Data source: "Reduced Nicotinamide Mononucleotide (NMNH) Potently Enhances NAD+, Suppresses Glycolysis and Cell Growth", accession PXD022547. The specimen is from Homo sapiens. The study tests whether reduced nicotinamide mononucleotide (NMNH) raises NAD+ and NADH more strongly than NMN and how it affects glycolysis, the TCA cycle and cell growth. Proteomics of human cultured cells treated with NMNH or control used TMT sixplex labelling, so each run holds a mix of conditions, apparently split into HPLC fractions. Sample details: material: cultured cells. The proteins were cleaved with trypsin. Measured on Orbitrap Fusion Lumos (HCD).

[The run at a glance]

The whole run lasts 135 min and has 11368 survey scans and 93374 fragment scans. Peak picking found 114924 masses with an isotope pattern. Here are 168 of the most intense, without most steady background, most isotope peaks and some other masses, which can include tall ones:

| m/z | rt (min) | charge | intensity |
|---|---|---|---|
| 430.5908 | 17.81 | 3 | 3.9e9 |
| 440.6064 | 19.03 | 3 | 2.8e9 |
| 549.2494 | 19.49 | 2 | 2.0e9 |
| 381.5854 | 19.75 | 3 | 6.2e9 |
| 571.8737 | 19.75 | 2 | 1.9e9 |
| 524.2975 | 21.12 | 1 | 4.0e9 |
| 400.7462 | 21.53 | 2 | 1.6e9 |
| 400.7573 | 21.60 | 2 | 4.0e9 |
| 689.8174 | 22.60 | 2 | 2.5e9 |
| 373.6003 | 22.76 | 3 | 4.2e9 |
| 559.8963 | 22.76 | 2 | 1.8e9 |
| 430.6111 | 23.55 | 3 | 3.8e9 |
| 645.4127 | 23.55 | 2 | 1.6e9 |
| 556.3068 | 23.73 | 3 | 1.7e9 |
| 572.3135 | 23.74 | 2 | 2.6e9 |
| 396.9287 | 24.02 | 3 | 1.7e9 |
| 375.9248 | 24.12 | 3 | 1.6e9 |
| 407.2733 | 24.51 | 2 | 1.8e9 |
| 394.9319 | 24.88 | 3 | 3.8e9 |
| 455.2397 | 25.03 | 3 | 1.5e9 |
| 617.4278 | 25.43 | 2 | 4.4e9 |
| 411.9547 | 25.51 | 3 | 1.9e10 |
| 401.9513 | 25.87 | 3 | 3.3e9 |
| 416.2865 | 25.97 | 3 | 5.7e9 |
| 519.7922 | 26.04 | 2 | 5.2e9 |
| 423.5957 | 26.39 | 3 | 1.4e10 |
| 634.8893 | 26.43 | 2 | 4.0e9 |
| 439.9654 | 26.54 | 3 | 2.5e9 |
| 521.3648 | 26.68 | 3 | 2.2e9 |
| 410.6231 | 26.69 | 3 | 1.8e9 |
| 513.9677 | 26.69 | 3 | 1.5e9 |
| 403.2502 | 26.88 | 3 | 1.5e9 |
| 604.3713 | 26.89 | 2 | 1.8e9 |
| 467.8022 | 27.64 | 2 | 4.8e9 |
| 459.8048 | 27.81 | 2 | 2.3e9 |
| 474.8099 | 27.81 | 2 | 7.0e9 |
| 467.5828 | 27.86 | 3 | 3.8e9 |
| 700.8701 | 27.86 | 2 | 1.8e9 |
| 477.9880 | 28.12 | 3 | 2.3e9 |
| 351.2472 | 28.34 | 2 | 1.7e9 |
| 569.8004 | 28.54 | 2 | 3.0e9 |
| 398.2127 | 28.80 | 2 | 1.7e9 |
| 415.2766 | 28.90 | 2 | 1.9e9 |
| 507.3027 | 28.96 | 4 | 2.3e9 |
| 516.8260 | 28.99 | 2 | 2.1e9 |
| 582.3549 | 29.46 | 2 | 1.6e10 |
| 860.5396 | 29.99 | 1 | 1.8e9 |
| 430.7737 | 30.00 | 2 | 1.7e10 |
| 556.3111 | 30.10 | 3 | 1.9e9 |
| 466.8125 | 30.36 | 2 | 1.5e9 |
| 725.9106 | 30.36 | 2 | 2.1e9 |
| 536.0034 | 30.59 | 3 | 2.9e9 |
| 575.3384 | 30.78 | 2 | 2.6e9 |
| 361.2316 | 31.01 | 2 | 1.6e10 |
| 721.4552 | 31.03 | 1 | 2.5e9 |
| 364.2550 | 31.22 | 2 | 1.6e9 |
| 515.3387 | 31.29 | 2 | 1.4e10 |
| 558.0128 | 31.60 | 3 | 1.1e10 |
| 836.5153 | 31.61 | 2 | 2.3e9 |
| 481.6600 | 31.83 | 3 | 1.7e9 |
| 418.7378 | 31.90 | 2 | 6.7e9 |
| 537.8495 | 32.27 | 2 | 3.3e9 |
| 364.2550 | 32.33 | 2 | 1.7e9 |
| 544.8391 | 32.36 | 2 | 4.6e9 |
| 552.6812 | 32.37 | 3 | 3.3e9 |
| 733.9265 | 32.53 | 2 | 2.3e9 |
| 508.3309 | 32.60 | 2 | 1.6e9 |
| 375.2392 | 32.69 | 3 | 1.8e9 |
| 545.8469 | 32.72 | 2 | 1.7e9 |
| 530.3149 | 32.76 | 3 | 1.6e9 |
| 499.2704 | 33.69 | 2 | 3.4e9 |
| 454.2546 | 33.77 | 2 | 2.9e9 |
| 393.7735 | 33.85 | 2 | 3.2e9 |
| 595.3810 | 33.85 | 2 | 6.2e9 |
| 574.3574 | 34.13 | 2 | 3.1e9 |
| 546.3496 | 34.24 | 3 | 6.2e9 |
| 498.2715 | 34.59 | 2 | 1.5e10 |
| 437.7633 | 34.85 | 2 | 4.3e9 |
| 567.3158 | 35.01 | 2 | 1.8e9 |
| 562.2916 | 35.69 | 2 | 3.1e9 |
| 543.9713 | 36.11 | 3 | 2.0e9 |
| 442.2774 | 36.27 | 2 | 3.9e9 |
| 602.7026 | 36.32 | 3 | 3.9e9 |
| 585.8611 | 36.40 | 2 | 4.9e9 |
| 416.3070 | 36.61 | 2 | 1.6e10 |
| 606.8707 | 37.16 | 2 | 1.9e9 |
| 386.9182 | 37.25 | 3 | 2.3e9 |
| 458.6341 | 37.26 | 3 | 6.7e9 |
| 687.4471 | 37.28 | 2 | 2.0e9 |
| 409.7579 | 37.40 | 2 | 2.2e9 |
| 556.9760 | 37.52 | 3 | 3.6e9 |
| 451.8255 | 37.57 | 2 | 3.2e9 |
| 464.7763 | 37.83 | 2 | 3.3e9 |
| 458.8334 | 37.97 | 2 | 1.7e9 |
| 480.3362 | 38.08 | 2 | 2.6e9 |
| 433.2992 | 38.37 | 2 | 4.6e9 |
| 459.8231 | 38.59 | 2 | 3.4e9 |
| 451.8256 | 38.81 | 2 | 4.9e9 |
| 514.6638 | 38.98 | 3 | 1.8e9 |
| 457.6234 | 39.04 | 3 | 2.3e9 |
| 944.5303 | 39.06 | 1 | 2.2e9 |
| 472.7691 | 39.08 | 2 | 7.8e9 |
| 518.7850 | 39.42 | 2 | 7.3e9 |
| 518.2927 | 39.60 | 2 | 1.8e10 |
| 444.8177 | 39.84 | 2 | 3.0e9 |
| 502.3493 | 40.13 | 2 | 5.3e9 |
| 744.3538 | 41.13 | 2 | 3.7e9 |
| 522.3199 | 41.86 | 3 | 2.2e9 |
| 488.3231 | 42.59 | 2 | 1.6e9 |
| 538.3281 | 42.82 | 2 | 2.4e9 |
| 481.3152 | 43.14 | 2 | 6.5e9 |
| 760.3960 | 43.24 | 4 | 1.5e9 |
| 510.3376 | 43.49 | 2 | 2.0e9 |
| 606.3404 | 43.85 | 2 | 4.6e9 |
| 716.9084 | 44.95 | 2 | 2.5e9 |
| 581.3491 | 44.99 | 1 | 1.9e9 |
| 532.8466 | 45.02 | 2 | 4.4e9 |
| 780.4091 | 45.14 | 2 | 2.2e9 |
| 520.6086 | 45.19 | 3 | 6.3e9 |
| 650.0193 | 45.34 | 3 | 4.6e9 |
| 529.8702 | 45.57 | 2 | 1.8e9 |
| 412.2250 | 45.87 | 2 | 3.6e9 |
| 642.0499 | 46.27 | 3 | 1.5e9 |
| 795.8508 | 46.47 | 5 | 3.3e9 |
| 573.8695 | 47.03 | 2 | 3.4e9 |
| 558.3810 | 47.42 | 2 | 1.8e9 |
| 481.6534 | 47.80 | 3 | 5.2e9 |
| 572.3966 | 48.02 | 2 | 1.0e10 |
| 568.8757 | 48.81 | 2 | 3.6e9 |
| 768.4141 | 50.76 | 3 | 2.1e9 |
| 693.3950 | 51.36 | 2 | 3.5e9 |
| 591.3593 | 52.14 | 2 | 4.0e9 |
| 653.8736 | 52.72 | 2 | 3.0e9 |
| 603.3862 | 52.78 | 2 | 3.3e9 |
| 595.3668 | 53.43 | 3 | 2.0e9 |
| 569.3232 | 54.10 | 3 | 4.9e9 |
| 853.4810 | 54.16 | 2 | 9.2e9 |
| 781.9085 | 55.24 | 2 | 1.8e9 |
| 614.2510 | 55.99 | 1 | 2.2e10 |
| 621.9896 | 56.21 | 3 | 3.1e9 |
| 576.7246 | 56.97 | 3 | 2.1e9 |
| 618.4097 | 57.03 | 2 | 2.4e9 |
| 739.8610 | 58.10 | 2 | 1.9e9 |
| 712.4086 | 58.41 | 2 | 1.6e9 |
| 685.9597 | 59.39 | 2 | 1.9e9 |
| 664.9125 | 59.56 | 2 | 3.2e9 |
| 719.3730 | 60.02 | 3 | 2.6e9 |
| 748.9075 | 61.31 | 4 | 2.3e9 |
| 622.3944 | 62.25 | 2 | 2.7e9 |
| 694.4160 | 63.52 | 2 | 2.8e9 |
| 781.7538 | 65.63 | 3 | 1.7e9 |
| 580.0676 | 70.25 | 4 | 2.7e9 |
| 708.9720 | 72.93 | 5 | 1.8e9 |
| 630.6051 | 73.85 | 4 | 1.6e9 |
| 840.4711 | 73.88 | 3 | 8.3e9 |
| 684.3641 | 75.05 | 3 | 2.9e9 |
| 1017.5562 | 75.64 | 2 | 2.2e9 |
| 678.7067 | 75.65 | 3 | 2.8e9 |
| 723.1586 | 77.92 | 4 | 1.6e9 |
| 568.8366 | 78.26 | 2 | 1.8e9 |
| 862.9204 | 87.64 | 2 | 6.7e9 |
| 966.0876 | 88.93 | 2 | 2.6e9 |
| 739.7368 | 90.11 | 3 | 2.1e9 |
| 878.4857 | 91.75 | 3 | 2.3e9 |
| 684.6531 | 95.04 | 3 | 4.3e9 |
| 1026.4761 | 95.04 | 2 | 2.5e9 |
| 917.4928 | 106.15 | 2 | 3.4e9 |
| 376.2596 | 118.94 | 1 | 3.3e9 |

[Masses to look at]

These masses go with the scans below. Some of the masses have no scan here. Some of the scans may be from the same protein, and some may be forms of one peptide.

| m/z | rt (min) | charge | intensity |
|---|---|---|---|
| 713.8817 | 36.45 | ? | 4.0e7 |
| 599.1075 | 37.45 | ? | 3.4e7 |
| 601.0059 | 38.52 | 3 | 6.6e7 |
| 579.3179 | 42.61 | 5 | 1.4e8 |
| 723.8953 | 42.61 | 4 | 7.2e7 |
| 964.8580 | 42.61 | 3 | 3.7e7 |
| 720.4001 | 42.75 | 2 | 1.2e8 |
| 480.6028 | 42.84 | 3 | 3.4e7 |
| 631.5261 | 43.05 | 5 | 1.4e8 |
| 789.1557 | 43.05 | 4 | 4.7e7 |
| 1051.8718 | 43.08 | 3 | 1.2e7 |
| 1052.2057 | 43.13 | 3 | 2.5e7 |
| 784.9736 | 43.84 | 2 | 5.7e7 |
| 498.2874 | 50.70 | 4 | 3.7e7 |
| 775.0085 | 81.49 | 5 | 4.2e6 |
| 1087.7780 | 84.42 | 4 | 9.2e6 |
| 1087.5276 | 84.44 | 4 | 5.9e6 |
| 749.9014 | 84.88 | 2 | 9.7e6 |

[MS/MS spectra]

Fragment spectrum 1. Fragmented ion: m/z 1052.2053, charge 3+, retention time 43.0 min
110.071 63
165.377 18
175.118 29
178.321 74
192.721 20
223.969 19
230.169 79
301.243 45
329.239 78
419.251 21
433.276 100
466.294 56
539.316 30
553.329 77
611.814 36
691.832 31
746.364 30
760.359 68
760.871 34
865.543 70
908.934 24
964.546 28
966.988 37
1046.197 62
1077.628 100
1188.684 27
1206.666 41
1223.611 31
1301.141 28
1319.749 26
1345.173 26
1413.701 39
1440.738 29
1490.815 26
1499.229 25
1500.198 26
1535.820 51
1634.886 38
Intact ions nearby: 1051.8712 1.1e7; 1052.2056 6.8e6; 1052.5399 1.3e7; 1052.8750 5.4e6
Peak identities:
1077.628	y7
433.276	y5(2+)
230.169	intact tag
329.239	b1
553.329	b3
865.543	y5
760.359	b12(2+)
110.071	immonium H
1046.197	precursor-NH3(3+)
466.294	b2
1535.820	y11
301.243	a1
1206.666	y8
1634.886	y12
611.814	b10(2+)
691.832	b11(2+)
539.316	y7(2+)
175.118	y1
964.546	b8
1301.141	y21(2+)
1319.749	y9
908.934	b15-H2O(2+)
Sequence: (tmt)-VHSPSGAVEEC(cam)HVSELEPDK(tmt)YAVR picked at isotope +1
P(correct): 99%
Source protein: Filamin-B (FLNB, O75369)

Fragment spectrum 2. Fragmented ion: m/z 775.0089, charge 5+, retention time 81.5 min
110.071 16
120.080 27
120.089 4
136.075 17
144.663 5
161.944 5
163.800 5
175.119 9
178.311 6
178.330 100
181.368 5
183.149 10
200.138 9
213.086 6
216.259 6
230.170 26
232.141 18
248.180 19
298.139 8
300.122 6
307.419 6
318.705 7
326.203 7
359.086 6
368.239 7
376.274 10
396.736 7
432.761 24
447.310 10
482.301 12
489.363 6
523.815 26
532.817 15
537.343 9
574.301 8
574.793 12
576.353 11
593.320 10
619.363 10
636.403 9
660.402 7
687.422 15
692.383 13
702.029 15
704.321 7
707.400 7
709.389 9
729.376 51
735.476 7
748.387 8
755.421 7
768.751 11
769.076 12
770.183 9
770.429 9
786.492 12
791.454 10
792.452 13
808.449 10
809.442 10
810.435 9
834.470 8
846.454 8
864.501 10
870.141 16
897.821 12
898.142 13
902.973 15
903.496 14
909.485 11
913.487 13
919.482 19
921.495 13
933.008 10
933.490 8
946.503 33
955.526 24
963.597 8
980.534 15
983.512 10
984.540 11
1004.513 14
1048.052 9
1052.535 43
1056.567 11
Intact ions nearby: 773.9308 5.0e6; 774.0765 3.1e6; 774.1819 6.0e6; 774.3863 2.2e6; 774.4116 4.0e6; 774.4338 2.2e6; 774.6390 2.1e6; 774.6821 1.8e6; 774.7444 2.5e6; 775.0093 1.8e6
Peak identities:
729.376	b11(2+)
1052.535	y17(2+)
946.503	y15(2+)
120.080	immonium F
523.815	b8-H2O(2+)
230.170	intact tag
432.761	b6(2+)
136.075	immonium Y
110.071	immonium H
902.973	y14(2+)
532.817	b8(2+)
702.029	y17(3+)
482.301	b7(2+)
864.501	b6
175.119	y1
636.403	b4
537.343	b3
963.597	b7
704.321	y6
735.476	b5
318.705	b4(2+)
368.239	b5(2+)
Sequence: (tmt)-GLHVVEVTYDDVPIPN(deam)SPFK(tmt)VAVTEGC(cam)QPSR picked at isotope +1
P(correct): 80%
Other possibilities: anything else (confidence 20%)
Source protein: Filamin-B (FLNB, O75369), if the peptide is right

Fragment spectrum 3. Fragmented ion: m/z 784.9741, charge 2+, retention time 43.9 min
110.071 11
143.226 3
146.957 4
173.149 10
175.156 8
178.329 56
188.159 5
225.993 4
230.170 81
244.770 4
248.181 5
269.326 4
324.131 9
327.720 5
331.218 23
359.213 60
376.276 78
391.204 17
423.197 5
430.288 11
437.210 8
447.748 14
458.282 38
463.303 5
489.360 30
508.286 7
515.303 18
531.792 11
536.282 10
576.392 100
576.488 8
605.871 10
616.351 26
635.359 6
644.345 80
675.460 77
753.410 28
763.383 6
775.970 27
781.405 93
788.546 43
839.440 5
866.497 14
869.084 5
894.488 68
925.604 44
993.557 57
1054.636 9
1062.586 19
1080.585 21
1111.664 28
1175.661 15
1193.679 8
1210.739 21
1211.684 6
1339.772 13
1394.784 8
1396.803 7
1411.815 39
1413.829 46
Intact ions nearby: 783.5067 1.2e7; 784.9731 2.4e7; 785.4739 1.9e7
Peak identities:
576.392	y3
781.405	b5
230.170	intact tag
644.345	b4
376.276	y1
675.460	y4
894.488	b6
359.213	b1
993.557	b7
925.604	y6
788.546	y5
458.282	b2
489.360	y2
753.410	a5
1111.664	y8
775.970	precursor-H2O(2+)
616.351	a4
331.218	a1
1210.739	y9
1080.585	b8
1062.586	b8-H2O
515.303	b3
391.204	b5(2+)
1175.661	b9-H2O
447.748	b6(2+)
866.497	a6
110.071	immonium H
430.288	a2
531.792	b8-H2O(2+)
605.871	y9(2+)
1054.636	y7
324.131	internal GEH
1193.679	b9
423.197	internal VGEH
463.303	y6(2+)
Sequence: (tmt)-EVGEHLVSIK(tmt)
P(correct): 99%
Source protein: Filamin-B (FLNB, O75369)

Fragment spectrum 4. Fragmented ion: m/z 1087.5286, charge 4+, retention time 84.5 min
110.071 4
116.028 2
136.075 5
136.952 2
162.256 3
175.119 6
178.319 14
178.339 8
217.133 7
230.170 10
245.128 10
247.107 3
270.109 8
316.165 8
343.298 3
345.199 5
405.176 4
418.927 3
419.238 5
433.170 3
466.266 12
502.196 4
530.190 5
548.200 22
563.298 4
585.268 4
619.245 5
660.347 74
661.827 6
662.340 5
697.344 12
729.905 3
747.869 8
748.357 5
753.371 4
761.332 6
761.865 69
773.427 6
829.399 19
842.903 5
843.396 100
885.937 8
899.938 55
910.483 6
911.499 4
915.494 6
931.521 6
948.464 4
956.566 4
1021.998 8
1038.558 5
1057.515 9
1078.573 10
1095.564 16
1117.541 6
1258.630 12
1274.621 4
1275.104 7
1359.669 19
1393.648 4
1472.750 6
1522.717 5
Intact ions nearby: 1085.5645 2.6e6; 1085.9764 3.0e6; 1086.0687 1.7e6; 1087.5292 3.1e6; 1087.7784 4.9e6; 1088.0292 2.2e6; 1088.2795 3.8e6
Peak identities:
843.396	b11(2+)
660.347	y6
761.865	b10(2+)
899.938	b12(2+)
548.200	internal PGDYD
1359.669	y13
1095.564	y11
1258.630	y12
466.266	b4(2+)
697.344	b9(2+)
230.170	intact tag
245.128	y4-NH3(2+)
1057.515	b15(2+)
316.165	internal PFA
270.109	internal PGD
1021.998	b14(2+)
773.427	y7
175.119	y1
1472.750	y14
661.827	b8(2+)
910.483	y8
931.521	b4
345.199	b1
1522.717	b10
136.075	immonium Y
419.238	y3
1038.558	y10
585.268	internal PFAPGD
948.464	b13(2+)
563.298	y5
1274.621	y24(2+)
110.071	immonium H
433.170	internal PGDY
Sequence: (tmt)-DNK(tmt)DGSC(cam)SAEYIPFAPGDYDVNITYGGAHIPGSPFR picked at isotope +1
P(correct): 95%
Source protein: Filamin-B (FLNB, O75369)

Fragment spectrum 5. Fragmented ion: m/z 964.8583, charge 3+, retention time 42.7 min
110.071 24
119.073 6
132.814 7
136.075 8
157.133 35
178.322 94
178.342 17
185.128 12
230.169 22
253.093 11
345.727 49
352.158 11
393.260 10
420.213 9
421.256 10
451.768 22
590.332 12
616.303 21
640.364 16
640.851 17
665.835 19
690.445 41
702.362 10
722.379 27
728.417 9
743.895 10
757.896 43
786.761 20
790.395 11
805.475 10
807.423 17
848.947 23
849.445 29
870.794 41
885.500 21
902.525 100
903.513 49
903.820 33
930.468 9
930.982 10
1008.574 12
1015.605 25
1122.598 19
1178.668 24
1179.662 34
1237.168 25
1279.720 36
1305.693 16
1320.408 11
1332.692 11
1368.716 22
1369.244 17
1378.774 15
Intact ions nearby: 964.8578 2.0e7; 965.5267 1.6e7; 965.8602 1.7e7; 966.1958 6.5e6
Peak identities:
902.525	y6
345.727	y4(2+)
757.896	b12(2+)
690.445	y4
1279.720	y9
157.133	a2
1179.662	y8+i
849.445	b14-NH3(2+)
722.379	b11(2+)
1015.605	y7
110.071	immonium H
1178.668	y8
848.947	b14-H2O(2+)
451.768	y6(2+)
230.169	intact tag
885.500	y6-NH3
1122.598	b8
640.851	b10(2+)
807.423	b13(2+)
640.364	y9(2+)
1378.774	y10
185.128	b2
253.093	internal HD
393.260	a4
702.362	internal DNK(tmt)D
421.256	b4
930.982	b15-NH3(2+)
805.475	y5
728.417	internal PDK(tmt)TG
930.468	b15-H2O(2+)
136.075	immonium Y
Sequence: AIVHDNK(tmt)DGTYAVTYIPDK(tmt)TGR
P(correct): 99%
Source protein: Filamin-B (FLNB, O75369)

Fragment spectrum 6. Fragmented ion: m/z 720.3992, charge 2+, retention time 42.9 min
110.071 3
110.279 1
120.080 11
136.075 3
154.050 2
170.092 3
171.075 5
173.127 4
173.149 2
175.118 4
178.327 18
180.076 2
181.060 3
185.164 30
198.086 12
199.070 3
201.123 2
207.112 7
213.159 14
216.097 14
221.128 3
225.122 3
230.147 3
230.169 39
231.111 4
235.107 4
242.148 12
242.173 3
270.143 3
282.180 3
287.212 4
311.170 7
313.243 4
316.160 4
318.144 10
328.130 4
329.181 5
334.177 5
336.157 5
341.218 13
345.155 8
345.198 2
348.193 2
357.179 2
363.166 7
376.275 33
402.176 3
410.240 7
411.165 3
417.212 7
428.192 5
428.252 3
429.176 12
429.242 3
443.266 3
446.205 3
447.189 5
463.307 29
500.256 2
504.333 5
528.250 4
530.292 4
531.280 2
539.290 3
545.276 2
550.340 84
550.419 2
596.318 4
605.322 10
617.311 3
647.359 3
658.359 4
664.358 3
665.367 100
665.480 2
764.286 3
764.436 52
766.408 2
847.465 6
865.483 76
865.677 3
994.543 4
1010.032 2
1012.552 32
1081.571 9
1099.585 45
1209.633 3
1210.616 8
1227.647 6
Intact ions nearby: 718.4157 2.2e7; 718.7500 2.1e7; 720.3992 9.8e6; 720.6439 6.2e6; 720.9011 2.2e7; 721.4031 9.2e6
Peak identities:
665.367	y4
550.340	y3
865.483	y6
764.436	y5
1099.585	y8
230.169	intact tag
376.275	y1
1012.552	y7
185.164	a2
463.307	y2
213.159	b2
216.097	internal QS
341.218	b3
242.148	internal LQ
198.086	internal QS-H2O
120.080	immonium F
318.144	internal SFT-H2O
605.322	y9-H2O(2+)
1081.571	y8-H2O
345.155	internal QSF-H2O
1210.616	y9-NH3
207.112	internal SF-CO
410.240	b4-H2O
311.170	internal LQS-H2O
363.166	internal QSF
1227.647	y9
847.465	y6-H2O
336.157	internal SFT
329.181	internal LQS
235.107	internal SF
658.359	b6-H2O
994.543	y7-H2O
173.127	internal TV-CO
647.359	y4-H2O
428.252	b4
1209.633	y9-H2O
201.123	internal TV
348.193	internal FTV
Sequence: VLQSFTVDSSK(tmt)
P(correct): 99%
Source protein: Filamin-B (FLNB, O75369)

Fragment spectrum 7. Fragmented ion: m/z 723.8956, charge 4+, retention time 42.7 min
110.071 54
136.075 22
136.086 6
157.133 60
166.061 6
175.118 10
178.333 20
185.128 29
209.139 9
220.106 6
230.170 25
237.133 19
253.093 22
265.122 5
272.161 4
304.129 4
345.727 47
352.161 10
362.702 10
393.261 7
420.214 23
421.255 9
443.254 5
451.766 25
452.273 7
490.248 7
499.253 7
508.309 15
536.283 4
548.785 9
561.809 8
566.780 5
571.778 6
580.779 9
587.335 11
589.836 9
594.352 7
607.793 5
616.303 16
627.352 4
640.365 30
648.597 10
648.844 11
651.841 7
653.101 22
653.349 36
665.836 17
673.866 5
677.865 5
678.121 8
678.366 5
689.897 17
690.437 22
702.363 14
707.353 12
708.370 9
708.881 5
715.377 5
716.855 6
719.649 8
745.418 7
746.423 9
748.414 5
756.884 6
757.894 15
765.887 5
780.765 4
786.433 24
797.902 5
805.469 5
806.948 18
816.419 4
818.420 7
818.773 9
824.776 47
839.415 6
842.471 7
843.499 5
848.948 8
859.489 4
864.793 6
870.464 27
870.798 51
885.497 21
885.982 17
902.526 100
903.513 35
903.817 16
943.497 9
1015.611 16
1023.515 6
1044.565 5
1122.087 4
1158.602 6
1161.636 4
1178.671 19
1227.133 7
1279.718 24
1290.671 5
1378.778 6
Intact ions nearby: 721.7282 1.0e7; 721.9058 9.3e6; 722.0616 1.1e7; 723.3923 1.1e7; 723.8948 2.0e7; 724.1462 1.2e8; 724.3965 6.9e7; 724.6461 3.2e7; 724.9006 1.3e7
The same neutral mass as scan 5, in a different charge state and at about the same time. Recurring here: that scan's y5, y6, y6(2+), y7, y8, y9, y9(2+) and y10.
Peak identities:
902.526	y6
157.133	a2
110.071	immonium H
870.798	y19(3+)+i
345.727	y4(2+)
824.776	y18(3+)
653.349	y19(4+)+i
640.365	y9(2+)
185.128	b2
870.464	y19(3+)
230.170	intact tag
451.766	y6(2+)
786.433	y17(3+)
1279.718	y9
136.075	immonium Y
653.101	y19(4+)
253.093	internal HD
885.497	y6-NH3
237.133	internal VH
1178.671	y8
806.948	y12(2+)
689.897	y10(2+)
885.982	y14(2+)
1015.611	y7
757.894	b12(2+)
508.309	y7(2+)
702.363	internal DNK(tmt)D
587.335	internal DNK(tmt)
352.161	internal VHD
175.118	y1
421.255	b4
943.497	y15(2+)
209.139	internal VH-CO
589.836	y8(2+)
561.809	b8(2+)
848.948	b14-H2O(2+)
678.121	y20(4+)+i
393.261	a4
1378.778	y10
805.469	y5
748.414	y16(3+)
443.254	y6-NH3(2+)
678.366	y20(4+)+2i
677.865	y20(4+)
536.283	b5
272.161	internal AVT
Sequence: AIVHDNK(tmt)DGTYAVTYIPDK(tmt)TGR
P(correct): 99%
Source protein: Filamin-B (FLNB, O75369)

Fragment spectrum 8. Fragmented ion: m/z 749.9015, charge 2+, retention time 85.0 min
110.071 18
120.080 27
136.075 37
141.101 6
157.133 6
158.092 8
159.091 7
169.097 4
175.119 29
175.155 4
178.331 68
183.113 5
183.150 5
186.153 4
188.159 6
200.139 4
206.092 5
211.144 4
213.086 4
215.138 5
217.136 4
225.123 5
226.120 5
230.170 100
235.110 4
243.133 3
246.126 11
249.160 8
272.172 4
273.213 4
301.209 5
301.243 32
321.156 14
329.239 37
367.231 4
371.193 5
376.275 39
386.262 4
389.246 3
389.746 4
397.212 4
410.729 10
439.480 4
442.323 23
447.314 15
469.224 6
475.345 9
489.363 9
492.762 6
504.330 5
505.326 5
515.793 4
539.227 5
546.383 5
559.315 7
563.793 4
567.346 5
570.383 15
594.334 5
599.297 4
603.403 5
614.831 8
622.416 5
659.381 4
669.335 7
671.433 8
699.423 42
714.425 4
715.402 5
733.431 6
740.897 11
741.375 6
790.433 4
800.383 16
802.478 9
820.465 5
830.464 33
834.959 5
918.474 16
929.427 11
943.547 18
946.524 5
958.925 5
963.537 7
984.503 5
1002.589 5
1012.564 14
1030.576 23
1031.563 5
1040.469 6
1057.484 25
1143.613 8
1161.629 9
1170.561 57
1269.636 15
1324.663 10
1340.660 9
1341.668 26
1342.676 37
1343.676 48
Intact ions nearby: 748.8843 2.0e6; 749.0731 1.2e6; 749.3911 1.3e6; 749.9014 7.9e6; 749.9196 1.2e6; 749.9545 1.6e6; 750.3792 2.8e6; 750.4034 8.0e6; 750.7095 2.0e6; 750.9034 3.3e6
Peak identities:
230.170	intact tag
1170.561	y9
699.423	b4
136.075	immonium Y
329.239	b1
830.464	b5
301.243	a1
175.119	y1
1057.484	y8
442.323	b2
1030.576	b7
943.547	b6
800.383	y6
570.383	b3
321.156	y2-NH3
1012.564	b7-H2O
929.427	y7
740.897	precursor-H2O(2+)
1324.663	b9
1161.629	b8
158.092	y1-NH3
671.433	a4
1143.613	b8-H2O
669.335	y5
741.375	precursor-NH3(2+)
1040.469	y8-NH3
469.224	y3
1002.589	a7
539.227	y4-NH3
371.193	internal LQE
Sequence: (tmt)-VLQEMLSMYR
P(correct): 99%
Source protein: ADP-ribosylation factor-binding protein GGA2 (GGA2, Q9UJY4)

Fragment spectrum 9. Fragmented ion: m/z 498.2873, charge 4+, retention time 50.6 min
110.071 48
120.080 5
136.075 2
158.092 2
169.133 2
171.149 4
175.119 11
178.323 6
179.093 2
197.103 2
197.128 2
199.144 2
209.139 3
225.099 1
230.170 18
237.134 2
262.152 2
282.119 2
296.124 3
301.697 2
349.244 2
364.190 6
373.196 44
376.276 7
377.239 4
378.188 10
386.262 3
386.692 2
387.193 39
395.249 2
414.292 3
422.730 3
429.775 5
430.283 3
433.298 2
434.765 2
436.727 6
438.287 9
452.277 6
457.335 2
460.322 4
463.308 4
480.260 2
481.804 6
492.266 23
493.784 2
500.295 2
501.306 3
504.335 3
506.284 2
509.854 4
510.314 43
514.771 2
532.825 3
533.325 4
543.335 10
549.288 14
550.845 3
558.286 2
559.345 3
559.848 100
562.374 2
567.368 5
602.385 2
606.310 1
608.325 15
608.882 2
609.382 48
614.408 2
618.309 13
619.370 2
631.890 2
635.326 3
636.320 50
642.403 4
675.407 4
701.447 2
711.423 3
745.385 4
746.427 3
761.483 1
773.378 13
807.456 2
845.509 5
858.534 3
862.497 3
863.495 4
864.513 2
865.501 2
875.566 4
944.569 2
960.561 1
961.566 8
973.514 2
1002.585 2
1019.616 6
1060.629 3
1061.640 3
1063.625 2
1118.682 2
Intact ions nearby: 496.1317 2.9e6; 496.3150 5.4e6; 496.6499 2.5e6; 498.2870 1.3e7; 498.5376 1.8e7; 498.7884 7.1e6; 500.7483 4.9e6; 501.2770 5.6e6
Peak identities:
559.848	y8(2+)
636.320	b4
609.382	y9(2+)
110.071	immonium H
510.314	y7(2+)
387.193	b5(2+)
492.266	b2
230.170	intact tag
608.325	a4
549.288	b3
618.309	b4-H2O
773.378	b5
175.119	y1
378.188	b5-H2O(2+)
438.287	y5(2+)
436.727	b6(2+)
1019.616	y7
452.277	y10(3+)
481.804	y6(2+)
120.080	immonium F
429.775	y5-NH3(2+)
377.239	b1
745.385	a5
875.566	y5
171.149	internal VV-CO
858.534	y5-NH3
501.306	y7-H2O(2+)
209.139	internal HV-CO
550.845	y8-H2O(2+)
349.244	a1
807.456	y13(2+)
602.385	internal PFK(tmt)
500.295	y12(3+)
1118.682	y8
197.103	internal SH-CO
493.784	precursor-H2O(4+)
237.134	internal HV
199.144	internal VV
158.092	y1-NH3
282.119	internal GSH
514.771	b8(2+)
558.286	b9(2+)
1002.585	y7-NH3
457.335	internal K(tmt)V
761.483	y4-NH3
225.099	internal SH
Sequence: (tmt)-FN(deam)GSHVVGSPFK(tmt)VR
P(correct): 99%
Source protein: Filamin-B (FLNB, O75369)

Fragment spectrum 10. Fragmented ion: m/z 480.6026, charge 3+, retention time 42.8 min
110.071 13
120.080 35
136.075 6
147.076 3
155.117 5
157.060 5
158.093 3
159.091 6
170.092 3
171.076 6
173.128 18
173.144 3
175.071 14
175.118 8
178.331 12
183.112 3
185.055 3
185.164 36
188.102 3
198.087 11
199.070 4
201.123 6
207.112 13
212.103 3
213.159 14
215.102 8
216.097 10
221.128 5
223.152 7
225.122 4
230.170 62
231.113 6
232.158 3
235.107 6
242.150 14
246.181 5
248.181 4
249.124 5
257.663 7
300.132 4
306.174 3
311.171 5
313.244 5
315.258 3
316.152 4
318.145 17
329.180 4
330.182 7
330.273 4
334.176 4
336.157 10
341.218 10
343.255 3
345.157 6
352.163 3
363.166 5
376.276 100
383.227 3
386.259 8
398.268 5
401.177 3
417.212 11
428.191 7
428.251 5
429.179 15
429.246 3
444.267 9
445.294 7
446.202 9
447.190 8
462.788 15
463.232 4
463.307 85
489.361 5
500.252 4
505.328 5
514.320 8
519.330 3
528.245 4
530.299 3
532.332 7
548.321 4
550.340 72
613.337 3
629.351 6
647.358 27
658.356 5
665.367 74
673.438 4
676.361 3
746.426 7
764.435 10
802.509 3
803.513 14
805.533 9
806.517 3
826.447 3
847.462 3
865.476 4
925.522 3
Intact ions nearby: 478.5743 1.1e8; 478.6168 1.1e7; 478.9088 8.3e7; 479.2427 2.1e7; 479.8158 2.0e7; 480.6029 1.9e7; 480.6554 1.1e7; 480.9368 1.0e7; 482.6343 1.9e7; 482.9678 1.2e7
Same neutral mass as scan 6, in a different charge state and at about the same time. The peaks in common include that scan's b3, b4, y1, y2, y3, y4, y5 and y6.
Peak identities:
376.276	y1
463.307	y2
665.367	y4
550.340	y3
230.170	intact tag
185.164	a2
120.080	immonium F
647.358	y4-H2O
173.128	internal TV-CO
318.145	internal SFT-H2O
242.150	internal LQ
213.159	b2
175.071	internal SS
207.112	internal SF-CO
198.087	internal QS-H2O
341.218	b3
764.435	y5
216.097	internal QS
336.157	internal SFT
215.102	internal VD
746.426	y5-H2O
532.332	y3-H2O
223.152	y2-H2O(2+)
445.294	y2-H2O
201.123	internal TV
345.157	internal QSF-H2O
231.113	internal FT-H2O
235.107	internal SF
221.128	internal FT-CO
363.166	internal QSF
249.124	internal FT
157.060	internal SS-H2O
428.251	b4
311.171	internal LQS-H2O
658.356	b6-H2O
316.152	internal TVD
865.476	y6
329.180	internal LQS
188.102	internal QS-CO
183.112	internal TV-H2O
232.158	y2(2+)
147.076	internal SS-CO
676.361	b6
Sequence: VLQSFTVDSSK(tmt)
P(correct): 99%
Source protein: Filamin-B (FLNB, O75369)

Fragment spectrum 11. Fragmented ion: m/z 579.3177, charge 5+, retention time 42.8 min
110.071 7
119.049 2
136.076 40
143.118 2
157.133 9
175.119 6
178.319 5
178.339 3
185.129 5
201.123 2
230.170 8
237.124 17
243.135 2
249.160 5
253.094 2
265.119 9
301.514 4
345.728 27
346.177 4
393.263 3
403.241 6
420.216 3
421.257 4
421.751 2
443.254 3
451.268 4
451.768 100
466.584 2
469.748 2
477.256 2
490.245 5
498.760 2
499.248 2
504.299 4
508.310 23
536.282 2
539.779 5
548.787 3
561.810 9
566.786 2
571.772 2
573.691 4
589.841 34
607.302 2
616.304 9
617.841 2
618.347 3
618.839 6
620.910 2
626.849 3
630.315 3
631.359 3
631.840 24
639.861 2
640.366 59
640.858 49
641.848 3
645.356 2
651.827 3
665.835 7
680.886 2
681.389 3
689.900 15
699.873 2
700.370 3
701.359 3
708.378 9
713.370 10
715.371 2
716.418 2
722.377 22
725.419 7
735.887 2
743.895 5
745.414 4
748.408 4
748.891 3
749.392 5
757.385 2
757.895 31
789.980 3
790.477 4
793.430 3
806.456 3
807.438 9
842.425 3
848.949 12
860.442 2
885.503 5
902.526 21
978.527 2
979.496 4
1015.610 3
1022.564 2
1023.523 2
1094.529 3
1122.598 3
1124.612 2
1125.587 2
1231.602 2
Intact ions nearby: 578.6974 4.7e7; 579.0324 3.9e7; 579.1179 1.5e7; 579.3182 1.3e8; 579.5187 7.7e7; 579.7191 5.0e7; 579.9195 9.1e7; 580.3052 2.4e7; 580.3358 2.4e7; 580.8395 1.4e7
The same neutral mass as scan 5, at another charge and at about the same time. Recurring here: scan 5's b11(2+), b12(2+), b13(2+), y4(2+), y6, y6(2+), y7 and y9(2+).
Peak identities:
451.768	y6(2+)
640.366	y9(2+)
136.076	immonium Y
589.841	y8(2+)
757.895	b12(2+)
345.728	y4(2+)
631.840	b10-H2O(2+)
508.310	y7(2+)
722.377	b11(2+)
902.526	y6
237.124	internal TY-CO
689.900	y10(2+)
848.949	b14-H2O(2+)
713.370	b11-H2O(2+)
157.133	a2
807.438	b13(2+)
265.119	internal TY
561.810	b8(2+)
230.170	intact tag
725.419	y11(2+)
110.071	immonium H
175.119	y1
403.241	y5(2+)
185.129	b2
885.503	y6-NH3
749.392	b12-H2O(2+)+i
421.257	b4
504.299	b7(2+)
301.514	y6(3+)
443.254	y6-NH3(2+)
748.891	b12-H2O(2+)
631.359	y9-H2O(2+)
1015.610	y7
681.389	y10-NH3(2+)
393.263	a4
716.418	y11-H2O(2+)
201.123	internal VT
253.094	internal HD
536.282	b5
Sequence: AIVHDNK(tmt)DGTYAVTYIPDK(tmt)TGR
P(correct): 99%
Source protein: Filamin-B (FLNB, O75369)

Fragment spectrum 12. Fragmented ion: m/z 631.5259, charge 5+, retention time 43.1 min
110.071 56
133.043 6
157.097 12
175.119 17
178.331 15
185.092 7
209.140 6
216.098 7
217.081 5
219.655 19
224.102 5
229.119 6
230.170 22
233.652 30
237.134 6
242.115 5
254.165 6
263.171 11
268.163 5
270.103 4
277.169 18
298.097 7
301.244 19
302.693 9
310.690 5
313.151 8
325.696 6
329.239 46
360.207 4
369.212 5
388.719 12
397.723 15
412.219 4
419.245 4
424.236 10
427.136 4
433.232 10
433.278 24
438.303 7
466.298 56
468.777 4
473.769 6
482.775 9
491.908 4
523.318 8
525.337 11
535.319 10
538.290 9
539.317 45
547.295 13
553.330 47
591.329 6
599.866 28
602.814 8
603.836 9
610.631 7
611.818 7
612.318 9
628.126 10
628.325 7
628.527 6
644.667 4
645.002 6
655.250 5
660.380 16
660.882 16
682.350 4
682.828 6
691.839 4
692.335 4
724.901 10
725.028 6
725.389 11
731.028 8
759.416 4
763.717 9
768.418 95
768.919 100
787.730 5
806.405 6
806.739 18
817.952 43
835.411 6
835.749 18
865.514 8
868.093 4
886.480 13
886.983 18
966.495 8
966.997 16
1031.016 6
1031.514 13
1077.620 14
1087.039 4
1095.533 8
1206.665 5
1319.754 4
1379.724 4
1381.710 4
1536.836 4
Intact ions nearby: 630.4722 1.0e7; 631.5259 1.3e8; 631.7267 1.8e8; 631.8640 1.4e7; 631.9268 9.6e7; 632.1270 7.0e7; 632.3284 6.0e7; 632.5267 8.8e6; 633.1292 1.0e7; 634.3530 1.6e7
Peak identities:
768.919	y11(2+)+i
768.418	y11(2+)
110.071	immonium H
466.298	b2
553.330	b3
329.239	b1
539.317	y7(2+)
817.952	y12(2+)
233.652	b2(2+)
433.278	y5(2+)
230.170	intact tag
301.244	a1
886.983	y13(2+)+i
277.169	b3(2+)
175.119	y1
966.997	y14(2+)+i
660.882	y9(2+)+i
660.380	y9(2+)
397.723	b6(2+)
1077.620	y7
1031.514	y15(2+)+i
547.295	b9(2+)
886.480	y13(2+)
388.719	b6-H2O(2+)
157.097	internal SP-CO
525.337	a3
424.236	b7-H2O(2+)
724.901	y10(2+)
535.319	b3-H2O
628.126	precursor-NH3(5+)
538.290	b9-H2O(2+)
612.318	b10(2+)+i
482.775	b8(2+)
603.836	y8(2+)
763.717	y17(3+)
966.495	y14(2+)
313.151	internal PSGA
602.814	b10-H2O(2+)
1095.533	y16(2+)
438.303	a2
185.092	internal SP
628.325	precursor-NH3(5+)+i
216.098	internal SGA
298.097	internal C(cam)H
611.818	b10(2+)
1031.016	y15(2+)
806.405	y19(3+)
645.002	y14(3+)+i
237.134	internal HV
325.696	b4(2+)
835.411	y20(3+)
682.828	b11-H2O(2+)
473.769	b8-H2O(2+)
229.119	internal VE
209.140	internal HV-CO
133.043	immonium C(cam)
628.527	precursor-NH3(5+)+2i
591.329	y13(3+)
268.163	b3-H2O(2+)
224.102	internal PSG-H2O
242.115	internal PSG
217.081	internal SE
369.212	b5(2+)
1206.665	y8
360.207	b5-H2O(2+)
412.219	internal PSGAV
692.335	b11(2+)+i
691.839	b11(2+)
1319.754	y9
644.667	y14(3+)
759.416	y11-H2O(2+)
270.103	internal C(cam)H-CO
427.136	internal EC(cam)H
Sequence: (tmt)-VHSPSGAVEEC(cam)HVSELEPDK(tmt)YAVR
P(correct): 99%
Source protein: Filamin-B (FLNB, O75369)

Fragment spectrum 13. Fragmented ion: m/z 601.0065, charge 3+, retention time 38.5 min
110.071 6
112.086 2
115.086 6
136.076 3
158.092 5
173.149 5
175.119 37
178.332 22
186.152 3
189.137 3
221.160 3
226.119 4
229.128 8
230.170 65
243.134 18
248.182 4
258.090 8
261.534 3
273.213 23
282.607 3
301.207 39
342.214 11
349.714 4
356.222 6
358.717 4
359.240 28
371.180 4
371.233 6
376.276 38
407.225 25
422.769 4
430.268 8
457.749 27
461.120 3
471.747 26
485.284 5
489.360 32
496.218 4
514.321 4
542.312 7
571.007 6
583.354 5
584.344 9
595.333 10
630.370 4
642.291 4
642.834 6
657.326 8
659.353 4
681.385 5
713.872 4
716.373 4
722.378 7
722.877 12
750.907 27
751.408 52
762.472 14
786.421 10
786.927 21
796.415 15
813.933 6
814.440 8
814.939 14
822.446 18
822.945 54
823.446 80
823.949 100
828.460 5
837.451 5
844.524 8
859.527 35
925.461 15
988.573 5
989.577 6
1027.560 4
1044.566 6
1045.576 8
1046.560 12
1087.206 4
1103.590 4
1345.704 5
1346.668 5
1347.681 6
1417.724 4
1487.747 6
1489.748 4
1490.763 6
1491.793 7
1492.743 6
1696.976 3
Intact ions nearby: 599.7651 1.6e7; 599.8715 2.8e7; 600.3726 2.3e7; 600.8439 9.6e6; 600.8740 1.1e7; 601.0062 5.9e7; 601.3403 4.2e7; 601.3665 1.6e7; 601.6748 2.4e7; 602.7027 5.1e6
Peak identities:
230.170	intact tag
301.207	b1
376.276	y1
859.527	y5
489.360	y2
750.907	y11(2+)
471.747	b7(2+)
407.225	b6(2+)
273.213	a1
796.415	b6-NH3
925.461	b7-NH3
762.472	y4
595.333	precursor-NH3(3+)
430.268	y5(2+)
542.312	b4
989.577	y6+i
988.573	y6
681.385	b5-NH3
1103.590	y7
349.714	b5(2+)
514.321	a4
112.086	immonium R-NH3
Sequence: (tmt)-APSGRDEPC(cam)LLK(tmt)
P(correct): 99%
Source protein: Filamin-B (FLNB, O75369)

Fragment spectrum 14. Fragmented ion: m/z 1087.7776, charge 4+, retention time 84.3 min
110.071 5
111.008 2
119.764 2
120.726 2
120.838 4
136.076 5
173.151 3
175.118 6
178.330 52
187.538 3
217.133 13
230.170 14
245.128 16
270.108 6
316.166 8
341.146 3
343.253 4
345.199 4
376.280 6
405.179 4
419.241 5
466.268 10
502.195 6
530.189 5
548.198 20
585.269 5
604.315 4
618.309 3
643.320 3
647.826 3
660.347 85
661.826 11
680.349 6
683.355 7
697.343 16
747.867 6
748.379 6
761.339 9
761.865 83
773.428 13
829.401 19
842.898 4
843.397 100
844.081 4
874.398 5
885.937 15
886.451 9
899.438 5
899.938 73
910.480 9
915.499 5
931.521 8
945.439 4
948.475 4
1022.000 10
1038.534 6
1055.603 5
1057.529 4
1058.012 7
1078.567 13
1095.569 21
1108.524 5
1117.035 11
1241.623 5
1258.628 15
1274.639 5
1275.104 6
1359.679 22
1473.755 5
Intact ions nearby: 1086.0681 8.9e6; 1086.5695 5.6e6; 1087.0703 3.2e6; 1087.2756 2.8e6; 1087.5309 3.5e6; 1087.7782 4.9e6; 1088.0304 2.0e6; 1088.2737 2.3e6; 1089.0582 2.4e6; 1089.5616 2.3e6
Peak identities:
843.397	b11(2+)
660.347	y6
761.865	b10(2+)
899.938	b12(2+)
1359.679	y13
1095.569	y11
548.198	internal PGDYD
697.343	b9(2+)
245.128	y4-NH3(2+)
1258.628	y12
230.170	intact tag
773.428	y7
661.826	b8(2+)
1117.035	y21(2+)
466.268	b4(2+)
1022.000	b14(2+)
910.480	y8
316.166	internal PFA
931.521	b4
1038.534	y10
270.108	internal PGD
175.118	y1
680.349	y13(2+)
136.076	immonium Y
1108.524	y21-NH3(2+)
419.241	y3
1241.623	y12-NH3
110.071	immonium H
585.269	internal PFAPGD
1057.529	b15(2+)
345.199	b1
948.475	b13(2+)
618.309	b7(2+)
643.320	y6-NH3
341.146	internal APGD
Sequence: (tmt)-DNK(tmt)DGSC(cam)SAEYIPFAPGDYDVNITYGGAHIPGSPFR picked at isotope +2
P(correct): 98%
Source protein: Filamin-B (FLNB, O75369)

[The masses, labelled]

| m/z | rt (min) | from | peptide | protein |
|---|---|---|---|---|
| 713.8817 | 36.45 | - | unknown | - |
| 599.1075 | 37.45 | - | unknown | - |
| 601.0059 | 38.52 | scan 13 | (tmt)-APSGRDEPC(cam)LLK(tmt) | FLNB |
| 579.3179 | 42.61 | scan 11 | AIVHDNK(tmt)DGTYAVTYIPDK(tmt)TGR | FLNB |
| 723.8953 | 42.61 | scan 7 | AIVHDNK(tmt)DGTYAVTYIPDK(tmt)TGR | FLNB |
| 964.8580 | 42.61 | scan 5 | AIVHDNK(tmt)DGTYAVTYIPDK(tmt)TGR | FLNB |
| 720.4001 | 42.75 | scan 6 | VLQSFTVDSSK(tmt) | FLNB |
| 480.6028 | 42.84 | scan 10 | VLQSFTVDSSK(tmt) | FLNB |
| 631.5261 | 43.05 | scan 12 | (tmt)-VHSPSGAVEEC(cam)HVSELEPDK(tmt)YAVR | FLNB |
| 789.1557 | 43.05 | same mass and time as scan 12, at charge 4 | (tmt)-VHSPSGAVEEC(cam)HVSELEPDK(tmt)YAVR | FLNB |
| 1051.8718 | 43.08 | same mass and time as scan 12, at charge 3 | (tmt)-VHSPSGAVEEC(cam)HVSELEPDK(tmt)YAVR | FLNB |
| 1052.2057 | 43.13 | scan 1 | (tmt)-VHSPSGAVEEC(cam)HVSELEPDK(tmt)YAVR picked at isotope +1 | FLNB |
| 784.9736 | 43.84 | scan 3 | (tmt)-EVGEHLVSIK(tmt) | FLNB |
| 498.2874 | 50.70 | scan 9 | (tmt)-FN(deam)GSHVVGSPFK(tmt)VR | FLNB |
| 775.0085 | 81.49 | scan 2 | (tmt)-GLHVVEVTYDDVPIPN(deam)SPFK(tmt)VAVTEGC(cam)QPSR picked at isotope +1 (uncertain) | FLNB, if the peptide is right |
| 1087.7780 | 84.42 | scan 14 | (tmt)-DNK(tmt)DGSC(cam)SAEYIPFAPGDYDVNITYGGAHIPGSPFR picked at isotope +2 | FLNB |
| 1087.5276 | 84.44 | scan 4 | (tmt)-DNK(tmt)DGSC(cam)SAEYIPFAPGDYDVNITYGGAHIPGSPFR picked at isotope +1 | FLNB |
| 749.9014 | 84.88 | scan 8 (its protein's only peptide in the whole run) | (tmt)-VLQEMLSMYR | GGA2 (rests on one peptide) |

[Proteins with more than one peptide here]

- Scans 1, 3, 4, 5, 6, 7, 9, 10, 11, 12, 13 and 14: 7 peptides of Filamin-B (FLNB, O75369). These scans cover residues 1377-1412, 1439-1449, 1566-1587, 1944-1955, 1970-1979, 2323-2346 and 2361-2374 of its 2602 residues. Scan 2 may belong here too.